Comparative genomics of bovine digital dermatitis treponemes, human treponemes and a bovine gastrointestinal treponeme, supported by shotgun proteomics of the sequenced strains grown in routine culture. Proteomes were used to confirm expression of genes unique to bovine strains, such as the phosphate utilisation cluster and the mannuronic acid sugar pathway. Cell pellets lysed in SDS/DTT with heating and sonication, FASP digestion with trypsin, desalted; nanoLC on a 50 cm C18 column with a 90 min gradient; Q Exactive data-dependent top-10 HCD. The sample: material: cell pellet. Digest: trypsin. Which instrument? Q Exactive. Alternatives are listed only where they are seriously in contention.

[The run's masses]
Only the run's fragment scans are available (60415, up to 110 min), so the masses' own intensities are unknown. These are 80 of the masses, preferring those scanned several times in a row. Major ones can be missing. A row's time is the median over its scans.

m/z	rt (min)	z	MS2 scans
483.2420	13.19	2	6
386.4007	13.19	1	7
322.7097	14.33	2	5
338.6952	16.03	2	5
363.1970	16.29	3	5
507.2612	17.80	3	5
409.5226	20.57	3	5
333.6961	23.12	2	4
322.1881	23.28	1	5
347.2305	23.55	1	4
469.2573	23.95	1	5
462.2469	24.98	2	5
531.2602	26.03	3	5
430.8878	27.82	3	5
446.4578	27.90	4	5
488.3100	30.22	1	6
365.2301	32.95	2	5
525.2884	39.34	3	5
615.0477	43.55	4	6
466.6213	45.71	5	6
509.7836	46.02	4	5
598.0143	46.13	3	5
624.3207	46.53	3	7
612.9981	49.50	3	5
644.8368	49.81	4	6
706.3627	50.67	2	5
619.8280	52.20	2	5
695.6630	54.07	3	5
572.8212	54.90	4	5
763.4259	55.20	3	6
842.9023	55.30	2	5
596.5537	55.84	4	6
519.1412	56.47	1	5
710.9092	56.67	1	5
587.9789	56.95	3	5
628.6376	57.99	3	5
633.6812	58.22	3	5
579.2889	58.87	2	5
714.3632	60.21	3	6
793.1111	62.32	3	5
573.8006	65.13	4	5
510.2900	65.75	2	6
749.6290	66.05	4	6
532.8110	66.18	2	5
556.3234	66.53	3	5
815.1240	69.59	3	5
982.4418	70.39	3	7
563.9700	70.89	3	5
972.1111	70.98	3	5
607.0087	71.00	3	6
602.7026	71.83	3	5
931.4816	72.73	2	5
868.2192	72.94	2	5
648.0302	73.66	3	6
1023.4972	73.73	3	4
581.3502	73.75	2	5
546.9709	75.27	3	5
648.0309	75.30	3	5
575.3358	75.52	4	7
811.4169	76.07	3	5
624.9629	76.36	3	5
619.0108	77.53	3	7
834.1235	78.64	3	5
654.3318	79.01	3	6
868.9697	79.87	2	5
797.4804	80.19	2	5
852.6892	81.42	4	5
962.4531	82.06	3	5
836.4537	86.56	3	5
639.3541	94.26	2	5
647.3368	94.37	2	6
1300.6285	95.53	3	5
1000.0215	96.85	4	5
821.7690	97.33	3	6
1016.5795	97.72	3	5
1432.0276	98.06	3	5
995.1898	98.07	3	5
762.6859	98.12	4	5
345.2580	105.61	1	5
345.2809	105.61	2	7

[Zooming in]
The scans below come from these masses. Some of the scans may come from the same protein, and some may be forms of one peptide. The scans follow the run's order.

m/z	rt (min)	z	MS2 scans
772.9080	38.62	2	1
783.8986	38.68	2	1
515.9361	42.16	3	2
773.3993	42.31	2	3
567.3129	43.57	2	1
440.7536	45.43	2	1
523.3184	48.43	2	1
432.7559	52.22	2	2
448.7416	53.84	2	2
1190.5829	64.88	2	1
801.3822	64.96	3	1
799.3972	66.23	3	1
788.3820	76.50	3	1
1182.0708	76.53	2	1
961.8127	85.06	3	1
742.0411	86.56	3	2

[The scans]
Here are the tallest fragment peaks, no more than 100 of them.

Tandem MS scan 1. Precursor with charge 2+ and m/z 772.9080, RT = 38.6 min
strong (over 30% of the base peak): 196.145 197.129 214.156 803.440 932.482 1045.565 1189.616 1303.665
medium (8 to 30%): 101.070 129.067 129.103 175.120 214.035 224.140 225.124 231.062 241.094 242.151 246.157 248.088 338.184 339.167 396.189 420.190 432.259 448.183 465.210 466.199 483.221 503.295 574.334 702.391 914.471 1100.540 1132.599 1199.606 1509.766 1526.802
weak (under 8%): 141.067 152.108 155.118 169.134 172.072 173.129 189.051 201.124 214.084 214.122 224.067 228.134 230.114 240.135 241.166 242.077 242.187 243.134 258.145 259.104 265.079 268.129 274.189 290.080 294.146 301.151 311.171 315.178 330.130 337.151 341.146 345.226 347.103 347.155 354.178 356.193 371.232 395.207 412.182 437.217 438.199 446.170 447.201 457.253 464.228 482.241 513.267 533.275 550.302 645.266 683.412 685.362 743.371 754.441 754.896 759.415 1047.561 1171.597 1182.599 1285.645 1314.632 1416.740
Annotated peaks: y1 +R (175.120) | y2 +A (246.157) | y3 +V (345.226) | y4 +S (432.259) | y5 +A (503.295) | y6 +A (574.334) | y7 +Q (702.391) | y8 +T (803.440) | y9 +E (932.482) | y10 +I (1045.565) | y11 +S (1132.599) | y12 +G (1189.616) | y13 +N (1303.665) | y14 +L (1416.740) | b2 +QL (242.151) | b3 +N (356.193) | y7-17 (685.362) | y9-18 (914.471) | y13-18 (1285.645) | b2-18 (224.140) | b2-17 (225.124) | b3-18 (338.184) | b3-17 (339.167) | b4-18 (395.207) | b4-17 (396.189) | b5-18 (482.241) | b5-17 (483.221) | a1 (101.070) | a2 (214.156) | internal NG (172.072) | internal SI-28 (173.129) | internal SI (201.124) | internal LN (228.134) | internal TQ (230.114) | internal GSI-18 (240.135) | internal NGS-18 (241.094) | internal IE (243.134) | internal GSI (258.145) | internal NGS (259.104) | internal TQA (301.151)
Proposed sequence: QLNGSIETQAASVAR, 99%
From: Methyl-accepting chemotaxis protein (FUT82_01155, A0AAE6IRK4, Treponema phagedenis)

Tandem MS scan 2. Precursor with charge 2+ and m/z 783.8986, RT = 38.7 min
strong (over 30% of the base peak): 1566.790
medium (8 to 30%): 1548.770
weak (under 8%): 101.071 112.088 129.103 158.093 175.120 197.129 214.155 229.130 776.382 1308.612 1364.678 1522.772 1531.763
Annotated peaks: y1 +R (175.120) | y1-17 (158.093) | y2-17 (229.130) | y13-17 (1308.612) | a1 (101.071) | a2 (214.155) | precursor (1566.790) | immonium R-17 (112.088)
Proposed sequence: QLNGSIETQAASVAR and a sodium ion in place of a proton (+21.982 Da), position not fixed by the fragments, 40%
From: Methyl-accepting chemotaxis protein (FUT82_01155, A0AAE6IRK4, Treponema phagedenis), if the peptide is right

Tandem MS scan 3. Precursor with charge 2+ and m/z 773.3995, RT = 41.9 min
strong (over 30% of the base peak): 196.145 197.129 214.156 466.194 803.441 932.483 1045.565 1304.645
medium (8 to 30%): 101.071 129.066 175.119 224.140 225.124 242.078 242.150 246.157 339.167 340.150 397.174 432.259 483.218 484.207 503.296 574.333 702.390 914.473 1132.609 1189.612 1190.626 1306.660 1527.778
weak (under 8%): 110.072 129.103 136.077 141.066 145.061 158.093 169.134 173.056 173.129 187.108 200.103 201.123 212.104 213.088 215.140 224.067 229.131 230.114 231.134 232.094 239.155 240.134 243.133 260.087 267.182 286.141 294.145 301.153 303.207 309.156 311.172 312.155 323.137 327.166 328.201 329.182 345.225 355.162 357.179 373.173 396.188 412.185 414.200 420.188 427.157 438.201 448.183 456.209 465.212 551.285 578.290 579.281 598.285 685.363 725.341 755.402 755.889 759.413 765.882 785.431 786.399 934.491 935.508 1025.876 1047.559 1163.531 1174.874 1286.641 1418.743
Relative to scan 1, this peptide measures about 0.98 Da heavier. Recurring here: that scan's y5, y6, y7, y8, y9, y10, y11 and y12. Moved by the same mass: scan 1's b3 to 357.179, y13 to 1304.645.
Annotated peaks: y1 +R (175.119) | y2 +A (246.157) | y3 +V (345.225) | y4 +S (432.259) | y5 +A (503.296) | y6 +A (574.333) | y7 +Q (702.390) | y8 +T (803.441) | y9 +E (932.483) | y10 +I (1045.565) | y11 +S (1132.609) | y12 +G (1189.612) | y13 +N(+0.98) (1304.645) | b2 +QL (242.150) | b3 +N(+0.98) (357.179) | b4 +G (414.200) | y1-17 (158.093) | y2-17 (229.131) | y3-17 (328.201) | y7-17 (685.363) | y8-18 (785.431) | y9-18 (914.473) | y13-18 (1286.641) | b2-18 (224.140) | b2-17 (225.124) | b3-18 (339.167) | b3-17 (340.150) | b4-18 (396.188) | b4-17 (397.174) | b5-18 (483.218) | b5-17 (484.207) | b7-18 (725.341) | a1 (101.071) | a2 (214.156) | a3 (329.182) | internal GS (145.061) | internal N(+0.98)G (173.056) | internal SI-28 (173.129) | internal SV (187.108) | internal QA (200.103) | internal SI (201.123) | internal TQ-18 (212.104) | internal IE-28 (215.140) | internal TQ (230.114) | internal N(+0.98)GS-18 (242.078) | internal IE (243.133) | internal N(+0.98)GS (260.087) | internal LN(+0.98)G (286.141) | internal TQA (301.153) | internal LN(+0.98)GS (373.173)
Proposed sequence: QLN(+0.98)GSIETQAASVAR, 99%
From: Methyl-accepting chemotaxis protein (FUT82_01155, A0AAE6IRK4, Treponema phagedenis)

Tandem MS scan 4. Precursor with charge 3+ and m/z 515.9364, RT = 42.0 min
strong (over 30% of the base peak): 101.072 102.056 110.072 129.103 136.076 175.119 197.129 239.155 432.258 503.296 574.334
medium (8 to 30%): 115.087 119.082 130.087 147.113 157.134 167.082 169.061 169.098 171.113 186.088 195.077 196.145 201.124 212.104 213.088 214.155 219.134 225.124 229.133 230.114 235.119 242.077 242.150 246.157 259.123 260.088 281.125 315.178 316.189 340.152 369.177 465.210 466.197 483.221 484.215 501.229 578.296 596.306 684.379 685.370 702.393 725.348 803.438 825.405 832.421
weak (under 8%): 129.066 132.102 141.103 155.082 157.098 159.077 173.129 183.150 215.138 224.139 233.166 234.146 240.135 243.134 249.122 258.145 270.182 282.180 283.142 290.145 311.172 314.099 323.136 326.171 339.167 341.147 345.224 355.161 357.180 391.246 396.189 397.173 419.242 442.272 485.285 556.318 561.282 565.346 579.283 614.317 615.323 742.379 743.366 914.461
The same neutral mass as scan 3, in a different charge state and at about the same time. Shared peaks include scan 3's y1, y2, y3, y4, y5, y6, y7 and y8.
Annotated peaks: y1 +R (175.119) | y2 +A (246.157) | y3 +V (345.224) | y4 +S (432.258) | y5 +A (503.296) | y6 +A (574.334) | y7 +Q (702.393) | y8 +T (803.438) | b2 +QL (242.150) | b3 +N(+0.98) (357.180) | b5 +GS (501.229) | b6 +I (614.317) | b7 +E (743.366) | y2-17 (229.133) | y5-18 (485.285) | y6-18 (556.318) | y7-18 (684.379) | y7-17 (685.370) | b2-18 (224.139) | b2-17 (225.124) | b3-18 (339.167) | b3-17 (340.152) | b4-18 (396.189) | b4-17 (397.173) | b5-18 (483.221) | b6-18 (596.306) | b7-18 (725.348) | a1 (101.072) | a2 (214.155) | internal AAS-18 (212.104) | internal AAS (230.114) | internal GSI-18 (240.135) | internal N(+0.98)GS-18 (242.077) | internal GSI (258.145) | internal N(+0.98)GS (260.088) | immonium E (102.056)
Proposed sequence: QLN(+0.98)GSIETQAASVAR, 98%
From: Methyl-accepting chemotaxis protein (FUT82_01155, A0AAE6IRK4, Treponema phagedenis)

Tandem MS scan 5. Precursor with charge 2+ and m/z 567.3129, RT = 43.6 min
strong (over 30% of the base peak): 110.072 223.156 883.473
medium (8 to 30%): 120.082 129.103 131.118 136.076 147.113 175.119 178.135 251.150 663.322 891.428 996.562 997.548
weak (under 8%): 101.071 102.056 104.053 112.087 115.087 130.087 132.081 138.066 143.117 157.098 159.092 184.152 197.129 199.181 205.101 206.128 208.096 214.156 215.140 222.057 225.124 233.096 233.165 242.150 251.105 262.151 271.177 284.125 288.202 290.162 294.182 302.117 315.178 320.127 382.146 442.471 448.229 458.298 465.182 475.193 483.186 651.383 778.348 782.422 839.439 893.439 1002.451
Annotated peaks: y1 +R (175.119) | y2 +L (288.202) | y5 +SYI (651.383) | y6 +M (782.422) | y7 +T (883.473) | y8 +I (996.562) | b2 +HI (251.150) | y2-17 (271.177) | a2 (223.156) | internal IT-18 (197.129) | internal TM-28 (205.101) | internal IT (215.140) | internal TM (233.096) | internal SY (251.105) | internal TMS-18 (302.117) | internal TMS (320.127) | internal MSY (382.146) | immonium M (104.053) | immonium H (110.072) | immonium R-17 (112.087) | immonium Y (136.076)
Proposed sequence: HITMSYILR, 99%
From: Methyl-accepting chemotaxis protein (FUT82_01155, A0AAE6IRK4, Treponema phagedenis)
Looks chimeric with: LQLDSQWSR, charge 2, m/z 566.79; its peaks: b2 (242.150) | y2 (262.151) | y3 (448.229) | y5 (663.322) | y6 (778.348) | y7 (891.428)

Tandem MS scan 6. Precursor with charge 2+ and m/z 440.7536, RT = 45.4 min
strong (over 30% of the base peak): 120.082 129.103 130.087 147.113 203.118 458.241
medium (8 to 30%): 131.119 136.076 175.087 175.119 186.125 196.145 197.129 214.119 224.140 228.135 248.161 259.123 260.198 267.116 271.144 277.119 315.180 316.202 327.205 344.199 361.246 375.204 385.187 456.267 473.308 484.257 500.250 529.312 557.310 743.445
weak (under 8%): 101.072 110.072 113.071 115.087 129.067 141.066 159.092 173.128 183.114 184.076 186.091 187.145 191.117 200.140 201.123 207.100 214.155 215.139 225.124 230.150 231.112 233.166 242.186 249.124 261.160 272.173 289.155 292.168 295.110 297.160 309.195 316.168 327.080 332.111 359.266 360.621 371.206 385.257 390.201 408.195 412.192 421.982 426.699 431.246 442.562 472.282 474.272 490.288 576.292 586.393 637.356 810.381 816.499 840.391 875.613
Annotated peaks: y1 +K (147.113) | y2 +L (260.198) | y3 +V (359.266) | y4 +N (473.308) | y5 +I (586.393) | b2 +M(+15.99)F (295.110) | b3 +I (408.195) | y1-18 (129.103) | y1-17 (130.087) | y2-18 (242.186) | b2-64 (231.112) | b3-64 (344.199) | b4-64 (458.241) | b5-64 (557.310) | a2 (267.116) | internal INV (327.205) | internal FIN (375.204) | internal FINV (474.272) | immonium F (120.082)
Proposed sequence: M(+15.99)FINVLK, 99%
From: a variant or close relative of Methyl-accepting chemotaxis protein (FUT82_01155, A0AAE6IRK4, Treponema phagedenis)

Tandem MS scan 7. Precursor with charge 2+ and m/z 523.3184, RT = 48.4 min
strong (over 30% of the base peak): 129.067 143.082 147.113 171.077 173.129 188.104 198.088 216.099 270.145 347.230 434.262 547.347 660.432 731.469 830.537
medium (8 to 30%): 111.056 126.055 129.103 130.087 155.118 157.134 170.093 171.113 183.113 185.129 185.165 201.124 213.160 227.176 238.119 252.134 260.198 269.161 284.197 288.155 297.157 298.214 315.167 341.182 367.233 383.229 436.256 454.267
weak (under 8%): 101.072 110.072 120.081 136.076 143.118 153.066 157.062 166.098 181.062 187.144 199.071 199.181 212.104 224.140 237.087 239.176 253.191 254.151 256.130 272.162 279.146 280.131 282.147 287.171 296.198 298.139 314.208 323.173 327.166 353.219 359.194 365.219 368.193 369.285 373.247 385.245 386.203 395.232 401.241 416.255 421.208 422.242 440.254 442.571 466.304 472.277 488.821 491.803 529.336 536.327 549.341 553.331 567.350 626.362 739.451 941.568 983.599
Annotated peaks: y1 +K (147.113) | y2 +I (260.198) | y3 +S (347.230) | y4 +S (434.262) | y5 +L (547.347) | y6 +L (660.432) | y7 +A (731.469) | y8 +V (830.537) | b2 +NT (216.099) | b3 +V (315.167) | b4 +A (386.203) | y1-18 (129.103) | y1-17 (130.087) | y4-18 (416.255) | y5-18 (529.336) | b2-18 (198.088) | b2-17 (199.071) | b3-18 (297.157) | b3-17 (298.139) | b4-18 (368.193) | a2 (188.104) | a3 (287.171) | internal VA-28 (143.118) | internal AL-28 (157.134) | internal VA (171.113) | internal TV-28 (173.129) | internal TV-18 (183.113) | internal AL (185.129) | internal LL-28 (199.181) | internal TV (201.124) | internal LL (227.176) | internal TVA-18 (254.151) | internal LSS-18 (270.145) | internal TVA (272.162) | internal VAL (284.197) | internal LSS (288.155) | internal LLS-18 (296.198) | internal ALL (298.214) | internal LLS (314.208) | internal TVAL (385.245) | internal LLSS (401.241)
Proposed sequence: NTVALLSSIK, 99%
From: Methyl-accepting chemotaxis protein (FUT82_01155, A0AAE6IRK4, Treponema phagedenis)

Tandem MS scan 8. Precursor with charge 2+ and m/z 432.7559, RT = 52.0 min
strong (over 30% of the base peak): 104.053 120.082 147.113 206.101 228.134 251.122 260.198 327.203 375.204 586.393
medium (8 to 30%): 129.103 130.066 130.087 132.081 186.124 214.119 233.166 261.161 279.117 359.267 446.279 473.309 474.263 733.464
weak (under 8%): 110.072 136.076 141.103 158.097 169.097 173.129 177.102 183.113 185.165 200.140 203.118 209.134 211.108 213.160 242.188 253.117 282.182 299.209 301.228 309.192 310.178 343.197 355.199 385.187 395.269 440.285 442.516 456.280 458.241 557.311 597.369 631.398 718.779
Relative to scan 6, the neutral mass is about 16.00 Da lighter. The peaks in common include scan 6's y1, y2, y3, y4 and y5. Moved by the same mass: that scan's b2 to 279.117.
Annotated peaks: y1 +K (147.113) | y2 +L (260.198) | y3 +V (359.267) | y4 +N (473.309) | y5 +I (586.393) | y6 +F (733.464) | b2 +MF (279.117) | y1-18 (129.103) | y1-17 (130.087) | y2-18 (242.188) | y4-17 (456.280) | a2 (251.122) | internal VL-28 (185.165) | internal NV-28 (186.124) | internal IN-28 (200.140) | internal VL (213.160) | internal NV (214.119) | internal IN (228.134) | internal FI-28 (233.166) | internal FI (261.161) | internal INV (327.203) | internal FIN (375.204) | internal INVL (440.285) | immonium M (104.053) | immonium F (120.082)
Proposed sequence: MFINVLK, 99%
From: a variant or close relative of Methyl-accepting chemotaxis protein (FUT82_01155, A0AAE6IRK4, Treponema phagedenis)

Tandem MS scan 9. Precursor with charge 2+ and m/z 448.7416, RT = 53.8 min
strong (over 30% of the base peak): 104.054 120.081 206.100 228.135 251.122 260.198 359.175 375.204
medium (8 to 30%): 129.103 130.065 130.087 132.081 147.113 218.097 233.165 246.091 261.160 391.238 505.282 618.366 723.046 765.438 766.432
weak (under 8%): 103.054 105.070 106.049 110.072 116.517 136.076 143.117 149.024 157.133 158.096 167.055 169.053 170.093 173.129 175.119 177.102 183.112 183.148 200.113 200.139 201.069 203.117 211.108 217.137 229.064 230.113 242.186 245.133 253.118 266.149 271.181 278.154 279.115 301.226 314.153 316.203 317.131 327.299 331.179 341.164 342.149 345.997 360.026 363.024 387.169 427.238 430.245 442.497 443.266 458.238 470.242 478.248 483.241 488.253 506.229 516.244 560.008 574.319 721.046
Annotated peaks: y1 +K (147.113) | y2 +L (260.198) | y3 +M (391.238) | y4 +N (505.282) | y5 +I (618.366) | y6 +F (765.438) | b2 +MF (279.115) | y1-18 (129.103) | y1-17 (130.087) | y2-18 (242.186) | y4-17 (488.253) | a2 (251.122) | internal IN-28 (200.139) | internal ML-28 (217.137) | internal NM-28 (218.097) | internal IN (228.135) | internal FI-28 (233.165) | internal ML (245.133) | internal NM (246.091) | internal FI (261.160) | internal INM (359.175) | internal FIN (375.204) | immonium M (104.054) | immonium F (120.081)
Proposed sequence: MFINMLK, 99%
From: Methyl-accepting chemotaxis protein (FUT82_01155, A0AAE6IRK4, Treponema phagedenis)

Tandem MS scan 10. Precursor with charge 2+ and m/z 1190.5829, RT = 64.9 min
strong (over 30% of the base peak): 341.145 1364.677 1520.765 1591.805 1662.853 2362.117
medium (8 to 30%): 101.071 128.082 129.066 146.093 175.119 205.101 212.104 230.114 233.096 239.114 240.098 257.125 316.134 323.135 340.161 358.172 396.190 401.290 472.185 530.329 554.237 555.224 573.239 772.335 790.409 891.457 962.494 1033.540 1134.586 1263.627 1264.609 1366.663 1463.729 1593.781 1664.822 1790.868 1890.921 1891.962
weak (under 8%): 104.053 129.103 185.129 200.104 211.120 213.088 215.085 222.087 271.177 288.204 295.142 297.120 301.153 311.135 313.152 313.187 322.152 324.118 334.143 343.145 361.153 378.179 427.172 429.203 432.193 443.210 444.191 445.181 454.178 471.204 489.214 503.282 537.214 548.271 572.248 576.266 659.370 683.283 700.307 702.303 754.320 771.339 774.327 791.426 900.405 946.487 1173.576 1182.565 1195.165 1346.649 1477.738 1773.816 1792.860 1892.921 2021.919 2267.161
Annotated peaks: y1 +R (175.119) | y2 +I (288.204) | y3 +I (401.290) | y4 +E (530.329) | y5 +E (659.370) | y6 +M (790.409) | y7 +T (891.457) | y8 +A (962.494) | y9 +A (1033.540) | y10 +T (1134.586) | y11 +E (1263.627) | y12 +T (1364.677) | y13 +V (1463.729) | y14 +G (1520.765) | y15 +A (1591.805) | y16 +A (1662.853) | y17 +Q (1790.868) | y18 +T (1891.962) | y18^2 (946.487) | b2 +QQ (257.125) | b3 +T (358.172) | b4 +M (489.214) | y2-17 (271.177) | y12-18 (1346.649) | b2-18 (239.114) | b2-17 (240.098) | b3-18 (340.161) | b3-17 (341.145) | b4-18 (471.204) | b4-17 (472.185) | b5-18 (572.248) | b5-17 (573.239) | b6-18 (700.307) | b7-18 (771.339) | b7-17 (772.335) | b9-17 (900.405) | a1 (101.071) | internal AG (129.066) | internal QA (200.104) | internal TM-28 (205.101) | internal QT-18 (212.104) | internal TM-18 (215.085) | internal QT (230.114) | internal TM (233.096) | internal TQA (301.153) | internal TMT-18 (316.134) | internal TMT (334.143) | internal QTM-18 (343.145) | internal QTM (361.153) | internal MTQA (432.193) | immonium M (104.053)
Proposed sequence: QQTMTQAAGVTETAATMEEIIR, 99%
From: Methyl-accepting chemotaxis protein (FUT82_01155, A0AAE6IRK4, Treponema phagedenis)

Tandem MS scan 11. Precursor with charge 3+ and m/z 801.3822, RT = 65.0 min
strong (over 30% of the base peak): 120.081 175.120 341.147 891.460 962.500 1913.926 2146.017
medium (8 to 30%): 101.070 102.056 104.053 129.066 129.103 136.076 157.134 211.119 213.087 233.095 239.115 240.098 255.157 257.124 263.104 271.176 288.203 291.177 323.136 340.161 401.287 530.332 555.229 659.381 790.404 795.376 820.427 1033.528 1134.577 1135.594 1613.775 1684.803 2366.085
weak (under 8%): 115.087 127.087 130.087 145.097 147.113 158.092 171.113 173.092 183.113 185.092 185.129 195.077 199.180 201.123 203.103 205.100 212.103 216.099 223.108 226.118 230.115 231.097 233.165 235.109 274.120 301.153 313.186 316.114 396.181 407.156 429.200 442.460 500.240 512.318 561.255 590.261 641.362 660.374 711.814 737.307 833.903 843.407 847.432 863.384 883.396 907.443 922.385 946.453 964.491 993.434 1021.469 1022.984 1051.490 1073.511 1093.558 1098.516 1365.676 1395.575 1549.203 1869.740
Against scan 10, the neutral mass is about 21.97 Da heavier. Recurring here: that scan's y3, y4, y5, y6, y7, y8, y9 and y10. Moved by the same mass: scan 10's y15 to 1613.775, y16 to 1684.803, y18 to 1913.926.
Annotated peaks: y1 +R (175.120) | y2 +I (288.203) | y3 +I (401.287) | y4 +E (530.332) | y5 +E (659.381) | y6 +M (790.404) | y7 +T (891.460) | y8 +A (962.500) | y9 +A (1033.528) | y10 +T (1134.577) | y15 (1613.775) | y16 +A (1684.803) | y18 +TQ (1913.926) | y19^2 +M (1022.984) | y20 +T (2146.017) | y20^2 (1073.511) | b2 +QQ (257.124) | b5 +TMT (590.261) | y1-17 (158.092) | y2-17 (271.176) | y4-18 (512.318) | y5-18 (641.362) | y16-18^2 (833.903) | b2-18 (239.115) | b2-17 (240.098) | b3-18 (340.161) | b3-17 (341.147) | a1 (101.070) | precursor-18^3 (795.376) | internal AG (129.066) | internal TA-28 (145.097) | internal TA (173.092) | internal VT-18 (183.113) | internal VT (201.123) | internal TM-28 (205.100) | internal QT-18 (212.103) | internal QT (230.115) | internal TM (233.095) | internal TQA (301.153) | immonium E (102.056) | immonium M (104.053)
Proposed sequence: QQTMTQAAGVTETAATMEEIIR plus a sodium ion in place of a proton (+21.982 Da), site not determined, 90%
From: Methyl-accepting chemotaxis protein (FUT82_01155, A0AAE6IRK4, Treponema phagedenis)

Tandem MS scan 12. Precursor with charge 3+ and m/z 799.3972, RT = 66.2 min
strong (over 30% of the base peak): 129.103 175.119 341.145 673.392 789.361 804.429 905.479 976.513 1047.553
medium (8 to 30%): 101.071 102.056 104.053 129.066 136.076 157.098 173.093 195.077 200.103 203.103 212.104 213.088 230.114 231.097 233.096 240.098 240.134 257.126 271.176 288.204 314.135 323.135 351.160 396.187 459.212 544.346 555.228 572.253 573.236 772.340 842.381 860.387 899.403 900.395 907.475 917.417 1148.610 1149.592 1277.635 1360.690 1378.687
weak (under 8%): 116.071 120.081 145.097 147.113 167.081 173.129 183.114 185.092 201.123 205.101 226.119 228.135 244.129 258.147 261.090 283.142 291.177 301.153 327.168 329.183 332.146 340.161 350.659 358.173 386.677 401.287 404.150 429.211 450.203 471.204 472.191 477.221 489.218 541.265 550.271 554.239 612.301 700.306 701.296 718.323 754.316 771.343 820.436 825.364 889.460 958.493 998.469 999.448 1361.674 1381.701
Against scan 10, the neutral mass is about 16.02 Da heavier. Recurring here: scan 10's b2, b3, b4, y1, y2 and y3.
Annotated peaks: y1 +R (175.119) | y2 +I (288.204) | y3 +I (401.287) | b2 +QQ (257.126) | b3 +T (358.173) | b4 +M (489.218) | b6 +TQ (718.323) | b7 +A (789.361) | b8 +A (860.387) | b9 +G (917.417) | y2-17 (271.176) | y7-18 (889.460) | b2-17 (240.098) | b3-18 (340.161) | b3-17 (341.145) | b4-18 (471.204) | b4-17 (472.191) | b5-18 (572.253) | b5-17 (573.236) | b6-18 (700.306) | b6-17 (701.296) | b7-18 (771.343) | b7-17 (772.340) | b8-18 (842.381) | b9-18 (899.403) | b9-17 (900.395) | b10-18 (998.469) | b10-17 (999.448) | a1 (101.071) | internal AAG (200.103) | internal TAA-18 (226.119) | internal AGV (228.135) | internal GVT-18 (240.134) | internal TAA (244.129) | internal GVT (258.147) | internal TQA-18 (283.142) | internal TQA (301.153) | internal TET-18 (314.135) | internal AGVT (329.183) | internal TET (332.146) | immonium E (102.056) | immonium M (104.053)
Proposed sequence: QQTMTQAAGVTETAATM(+15.99)EEIIR, 90%
From: Methyl-accepting chemotaxis protein (FUT82_01155, A0AAE6IRK4, Treponema phagedenis)

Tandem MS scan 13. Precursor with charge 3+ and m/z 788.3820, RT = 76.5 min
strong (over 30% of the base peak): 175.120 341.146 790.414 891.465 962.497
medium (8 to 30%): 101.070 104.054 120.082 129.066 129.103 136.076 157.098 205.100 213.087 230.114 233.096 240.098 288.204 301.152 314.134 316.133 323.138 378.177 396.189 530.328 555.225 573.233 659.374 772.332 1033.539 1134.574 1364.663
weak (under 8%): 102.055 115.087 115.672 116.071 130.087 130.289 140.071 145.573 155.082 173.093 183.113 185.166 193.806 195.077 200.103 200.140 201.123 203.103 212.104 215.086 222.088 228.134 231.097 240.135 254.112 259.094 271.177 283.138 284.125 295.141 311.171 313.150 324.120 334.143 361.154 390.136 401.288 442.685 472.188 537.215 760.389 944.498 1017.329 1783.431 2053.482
Compared with scan 10, the neutral mass is about 17.03 Da lighter. The peaks in common include scan 10's y4, y5, y6, y7, y8, y9, y10 and y12. Moved by the same mass: scan 10's b2 to 240.098, b3 to 341.146, b4 to 472.188.
Annotated peaks: y1 +R (175.120) | y2 +I (288.204) | y3 +I (401.288) | y4 +E (530.328) | y5 +E (659.374) | y6 +M (790.414) | y7 +T (891.465) | y8 +A (962.497) | y9 +A (1033.539) | y10 +T (1134.574) | y12 +TE (1364.663) | b2 +(-17.03)-QQ (240.098) | b3 +T (341.146) | b4 +M (472.188) | b5 +T (573.233) | b7 +QA (772.332) | y2-17 (271.177) | y8-18 (944.498) | b2-18 (222.088) | b3-18 (323.138) | b3-17 (324.120) | b5-18 (555.225) | a2 (212.104) | a3 (313.150) | internal AG (129.066) | internal GV-28 (129.103) | internal TA-18 (155.082) | internal GV (157.098) | internal TA (173.093) | internal VT-18 (183.113) | internal QA (200.103) | internal VT (201.123) | internal TE-28 (203.103) | internal TM-28 (205.100) | internal TE-18 (213.087) | internal TM-18 (215.086) | internal AGV (228.134) | internal QT (230.114) | internal TE (231.097) | internal TM (233.096) | internal EE (259.094) | internal TQA-18 (283.138) | internal TQA (301.152) | internal TMT-18 (316.133) | internal TMT (334.143) | internal QTM (361.154) | internal MEE (390.136) | immonium Q (101.070) | immonium E (102.055) | immonium M (104.054)
Proposed sequence: (-17.03)-QQTMTQAAGVTETAATMEEIIR, 99%
From: Methyl-accepting chemotaxis protein (FUT82_01155, A0AAE6IRK4, Treponema phagedenis)

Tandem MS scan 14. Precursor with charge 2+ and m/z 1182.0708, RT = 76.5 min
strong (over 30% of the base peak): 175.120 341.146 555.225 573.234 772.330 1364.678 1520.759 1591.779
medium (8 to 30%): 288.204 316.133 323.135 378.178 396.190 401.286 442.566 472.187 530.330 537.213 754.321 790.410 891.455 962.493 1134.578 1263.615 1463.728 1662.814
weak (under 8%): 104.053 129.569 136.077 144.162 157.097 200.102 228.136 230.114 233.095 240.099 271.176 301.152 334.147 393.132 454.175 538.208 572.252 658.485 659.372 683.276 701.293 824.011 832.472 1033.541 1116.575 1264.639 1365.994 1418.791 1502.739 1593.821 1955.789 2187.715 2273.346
The same neutral mass as scan 13, at another charge and at about the same time. Recurring here: that scan's y4, y5, y6, y7, y8, y9, y10 and y12.
Annotated peaks: y1 +R (175.120) | y2 +I (288.204) | y3 +I (401.286) | y4 +E (530.330) | y5 +E (659.372) | y6 +M (790.410) | y7 +T (891.455) | y8 +A (962.493) | y9 +A (1033.541) | y10 +T (1134.578) | y11 +E (1263.615) | y12 +T (1364.678) | y13 +V (1463.728) | y14 +G (1520.759) | y15 +A (1591.779) | y16 +A (1662.814) | b2 +(-17.03)-QQ (240.099) | b3 +T (341.146) | b4 +M (472.187) | b5 +T (573.234) | b6 +Q (701.293) | b7 +A (772.330) | y2-17 (271.176) | y10-18 (1116.575) | y14-18 (1502.739) | b3-18 (323.135) | b4-18 (454.175) | b5-18 (555.225) | b6-18 (683.276) | b7-18 (754.321) | internal GV (157.097) | internal QA (200.102) | internal AGV (228.136) | internal QT (230.114) | internal TM (233.095) | internal TQA (301.152) | immonium M (104.053)
Proposed sequence: (-17.03)-QQTMTQAAGVTETAATMEEIIR, 99%
From: Methyl-accepting chemotaxis protein (FUT82_01155, A0AAE6IRK4, Treponema phagedenis)

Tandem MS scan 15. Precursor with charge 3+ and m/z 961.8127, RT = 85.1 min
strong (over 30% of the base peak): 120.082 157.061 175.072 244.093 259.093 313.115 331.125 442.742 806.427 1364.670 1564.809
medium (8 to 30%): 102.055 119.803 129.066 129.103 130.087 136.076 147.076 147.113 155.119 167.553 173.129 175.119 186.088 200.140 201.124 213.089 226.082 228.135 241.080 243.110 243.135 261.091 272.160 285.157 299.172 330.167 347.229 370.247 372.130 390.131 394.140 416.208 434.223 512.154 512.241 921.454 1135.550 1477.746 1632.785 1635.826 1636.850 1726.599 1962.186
Annotated peaks: y1 +K (147.113) | y3 +SI (347.229) | y7 (806.427) | y8 +D (921.454) | y14 (1564.809) | b2 +SS (175.072) | y1-18 (129.103) | y1-17 (130.087) | b2-18 (157.061) | b3-18 (244.093) | b4-18 (331.125) | a2 (147.076) | internal SI-28 (173.129) | internal AN (186.088) | internal NI-28 (200.140) | internal SI (201.124) | internal NI (228.135) | internal EE-18 (241.080) | internal IE (243.135) | internal EE (259.093) | internal EM (261.091) | internal IAS (272.160) | internal VAN (285.157) | internal ANI (299.172) | internal SIE (330.167) | internal EEM (390.131) | immonium E (102.055)
Proposed sequence: SSSSIEEMVANIASITQTIDKTDDSIK, 90%
From: Methyl-accepting chemotaxis protein (FUT82_01155, A0AAE6IRK4, Treponema phagedenis)

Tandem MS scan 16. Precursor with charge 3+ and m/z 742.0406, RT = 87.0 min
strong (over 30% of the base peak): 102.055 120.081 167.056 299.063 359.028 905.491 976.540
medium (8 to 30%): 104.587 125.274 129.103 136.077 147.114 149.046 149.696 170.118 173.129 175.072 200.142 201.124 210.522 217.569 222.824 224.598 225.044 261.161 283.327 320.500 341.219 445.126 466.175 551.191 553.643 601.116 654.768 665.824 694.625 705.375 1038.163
Compared with scan 15, this peptide measures about 659.32 Da lighter. The peaks in common include that scan's b2 and y1. Moved by the same mass: that scan's y14 to 905.491 (y8 here).
Annotated peaks: y1 +K (147.114) | y6 (705.375) | y8 +SI (905.491) | y9 +A (976.540) | b2 +SS (175.072) | y1-18 (129.103) | immonium E (102.055)
Proposed sequence: SSSSIEEMVANIASITQTIDK, 90%
From: Methyl-accepting chemotaxis protein (FUT82_01155, A0AAE6IRK4, Treponema phagedenis)

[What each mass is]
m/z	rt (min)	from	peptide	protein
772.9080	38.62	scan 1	QLNGSIETQAASVAR	Methyl-accepting chemotaxis protein (A0AAE6IRK4)
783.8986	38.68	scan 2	QLNGSIETQAASVAR, carrying a sodium ion in place of a proton (+21.982 Da) at an undetermined site (only a guess)	Methyl-accepting chemotaxis protein (A0AAE6IRK4), if the peptide is right
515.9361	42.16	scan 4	QLN(+0.98)GSIETQAASVAR	Methyl-accepting chemotaxis protein (A0AAE6IRK4)
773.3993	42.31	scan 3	QLN(+0.98)GSIETQAASVAR	Methyl-accepting chemotaxis protein (A0AAE6IRK4)
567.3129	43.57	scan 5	HITMSYILR	Methyl-accepting chemotaxis protein (A0AAE6IRK4)
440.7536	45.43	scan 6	M(+15.99)FINVLK	a variant or close relative of Methyl-accepting chemotaxis protein (A0AAE6IRK4)
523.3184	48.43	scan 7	NTVALLSSIK	Methyl-accepting chemotaxis protein (A0AAE6IRK4)
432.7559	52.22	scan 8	MFINVLK	a variant or close relative of Methyl-accepting chemotaxis protein (A0AAE6IRK4)
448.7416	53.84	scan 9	MFINMLK	Methyl-accepting chemotaxis protein (A0AAE6IRK4)
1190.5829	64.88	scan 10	QQTMTQAAGVTETAATMEEIIR	Methyl-accepting chemotaxis protein (A0AAE6IRK4)
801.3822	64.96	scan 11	QQTMTQAAGVTETAATMEEIIR with a sodium ion in place of a proton (+21.982 Da) (unlocalised)	Methyl-accepting chemotaxis protein (A0AAE6IRK4)
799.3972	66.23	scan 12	QQTMTQAAGVTETAATM(+15.99)EEIIR	Methyl-accepting chemotaxis protein (A0AAE6IRK4)
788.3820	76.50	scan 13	(-17.03)-QQTMTQAAGVTETAATMEEIIR	Methyl-accepting chemotaxis protein (A0AAE6IRK4)
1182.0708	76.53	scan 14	(-17.03)-QQTMTQAAGVTETAATMEEIIR	Methyl-accepting chemotaxis protein (A0AAE6IRK4)
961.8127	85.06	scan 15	SSSSIEEMVANIASITQTIDKTDDSIK	Methyl-accepting chemotaxis protein (A0AAE6IRK4)
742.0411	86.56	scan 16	SSSSIEEMVANIASITQTIDK	Methyl-accepting chemotaxis protein (A0AAE6IRK4)

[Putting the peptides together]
- Scans 1, 3, 4, 5, 6, 7, 8, 9, 10, 11, 12, 13, 14, 15 and 16: 8 peptides of Methyl-accepting chemotaxis protein (FUT82_01155, A0AAE6IRK4, Treponema phagedenis) or of its close relatives. Scan 2 may belong here too.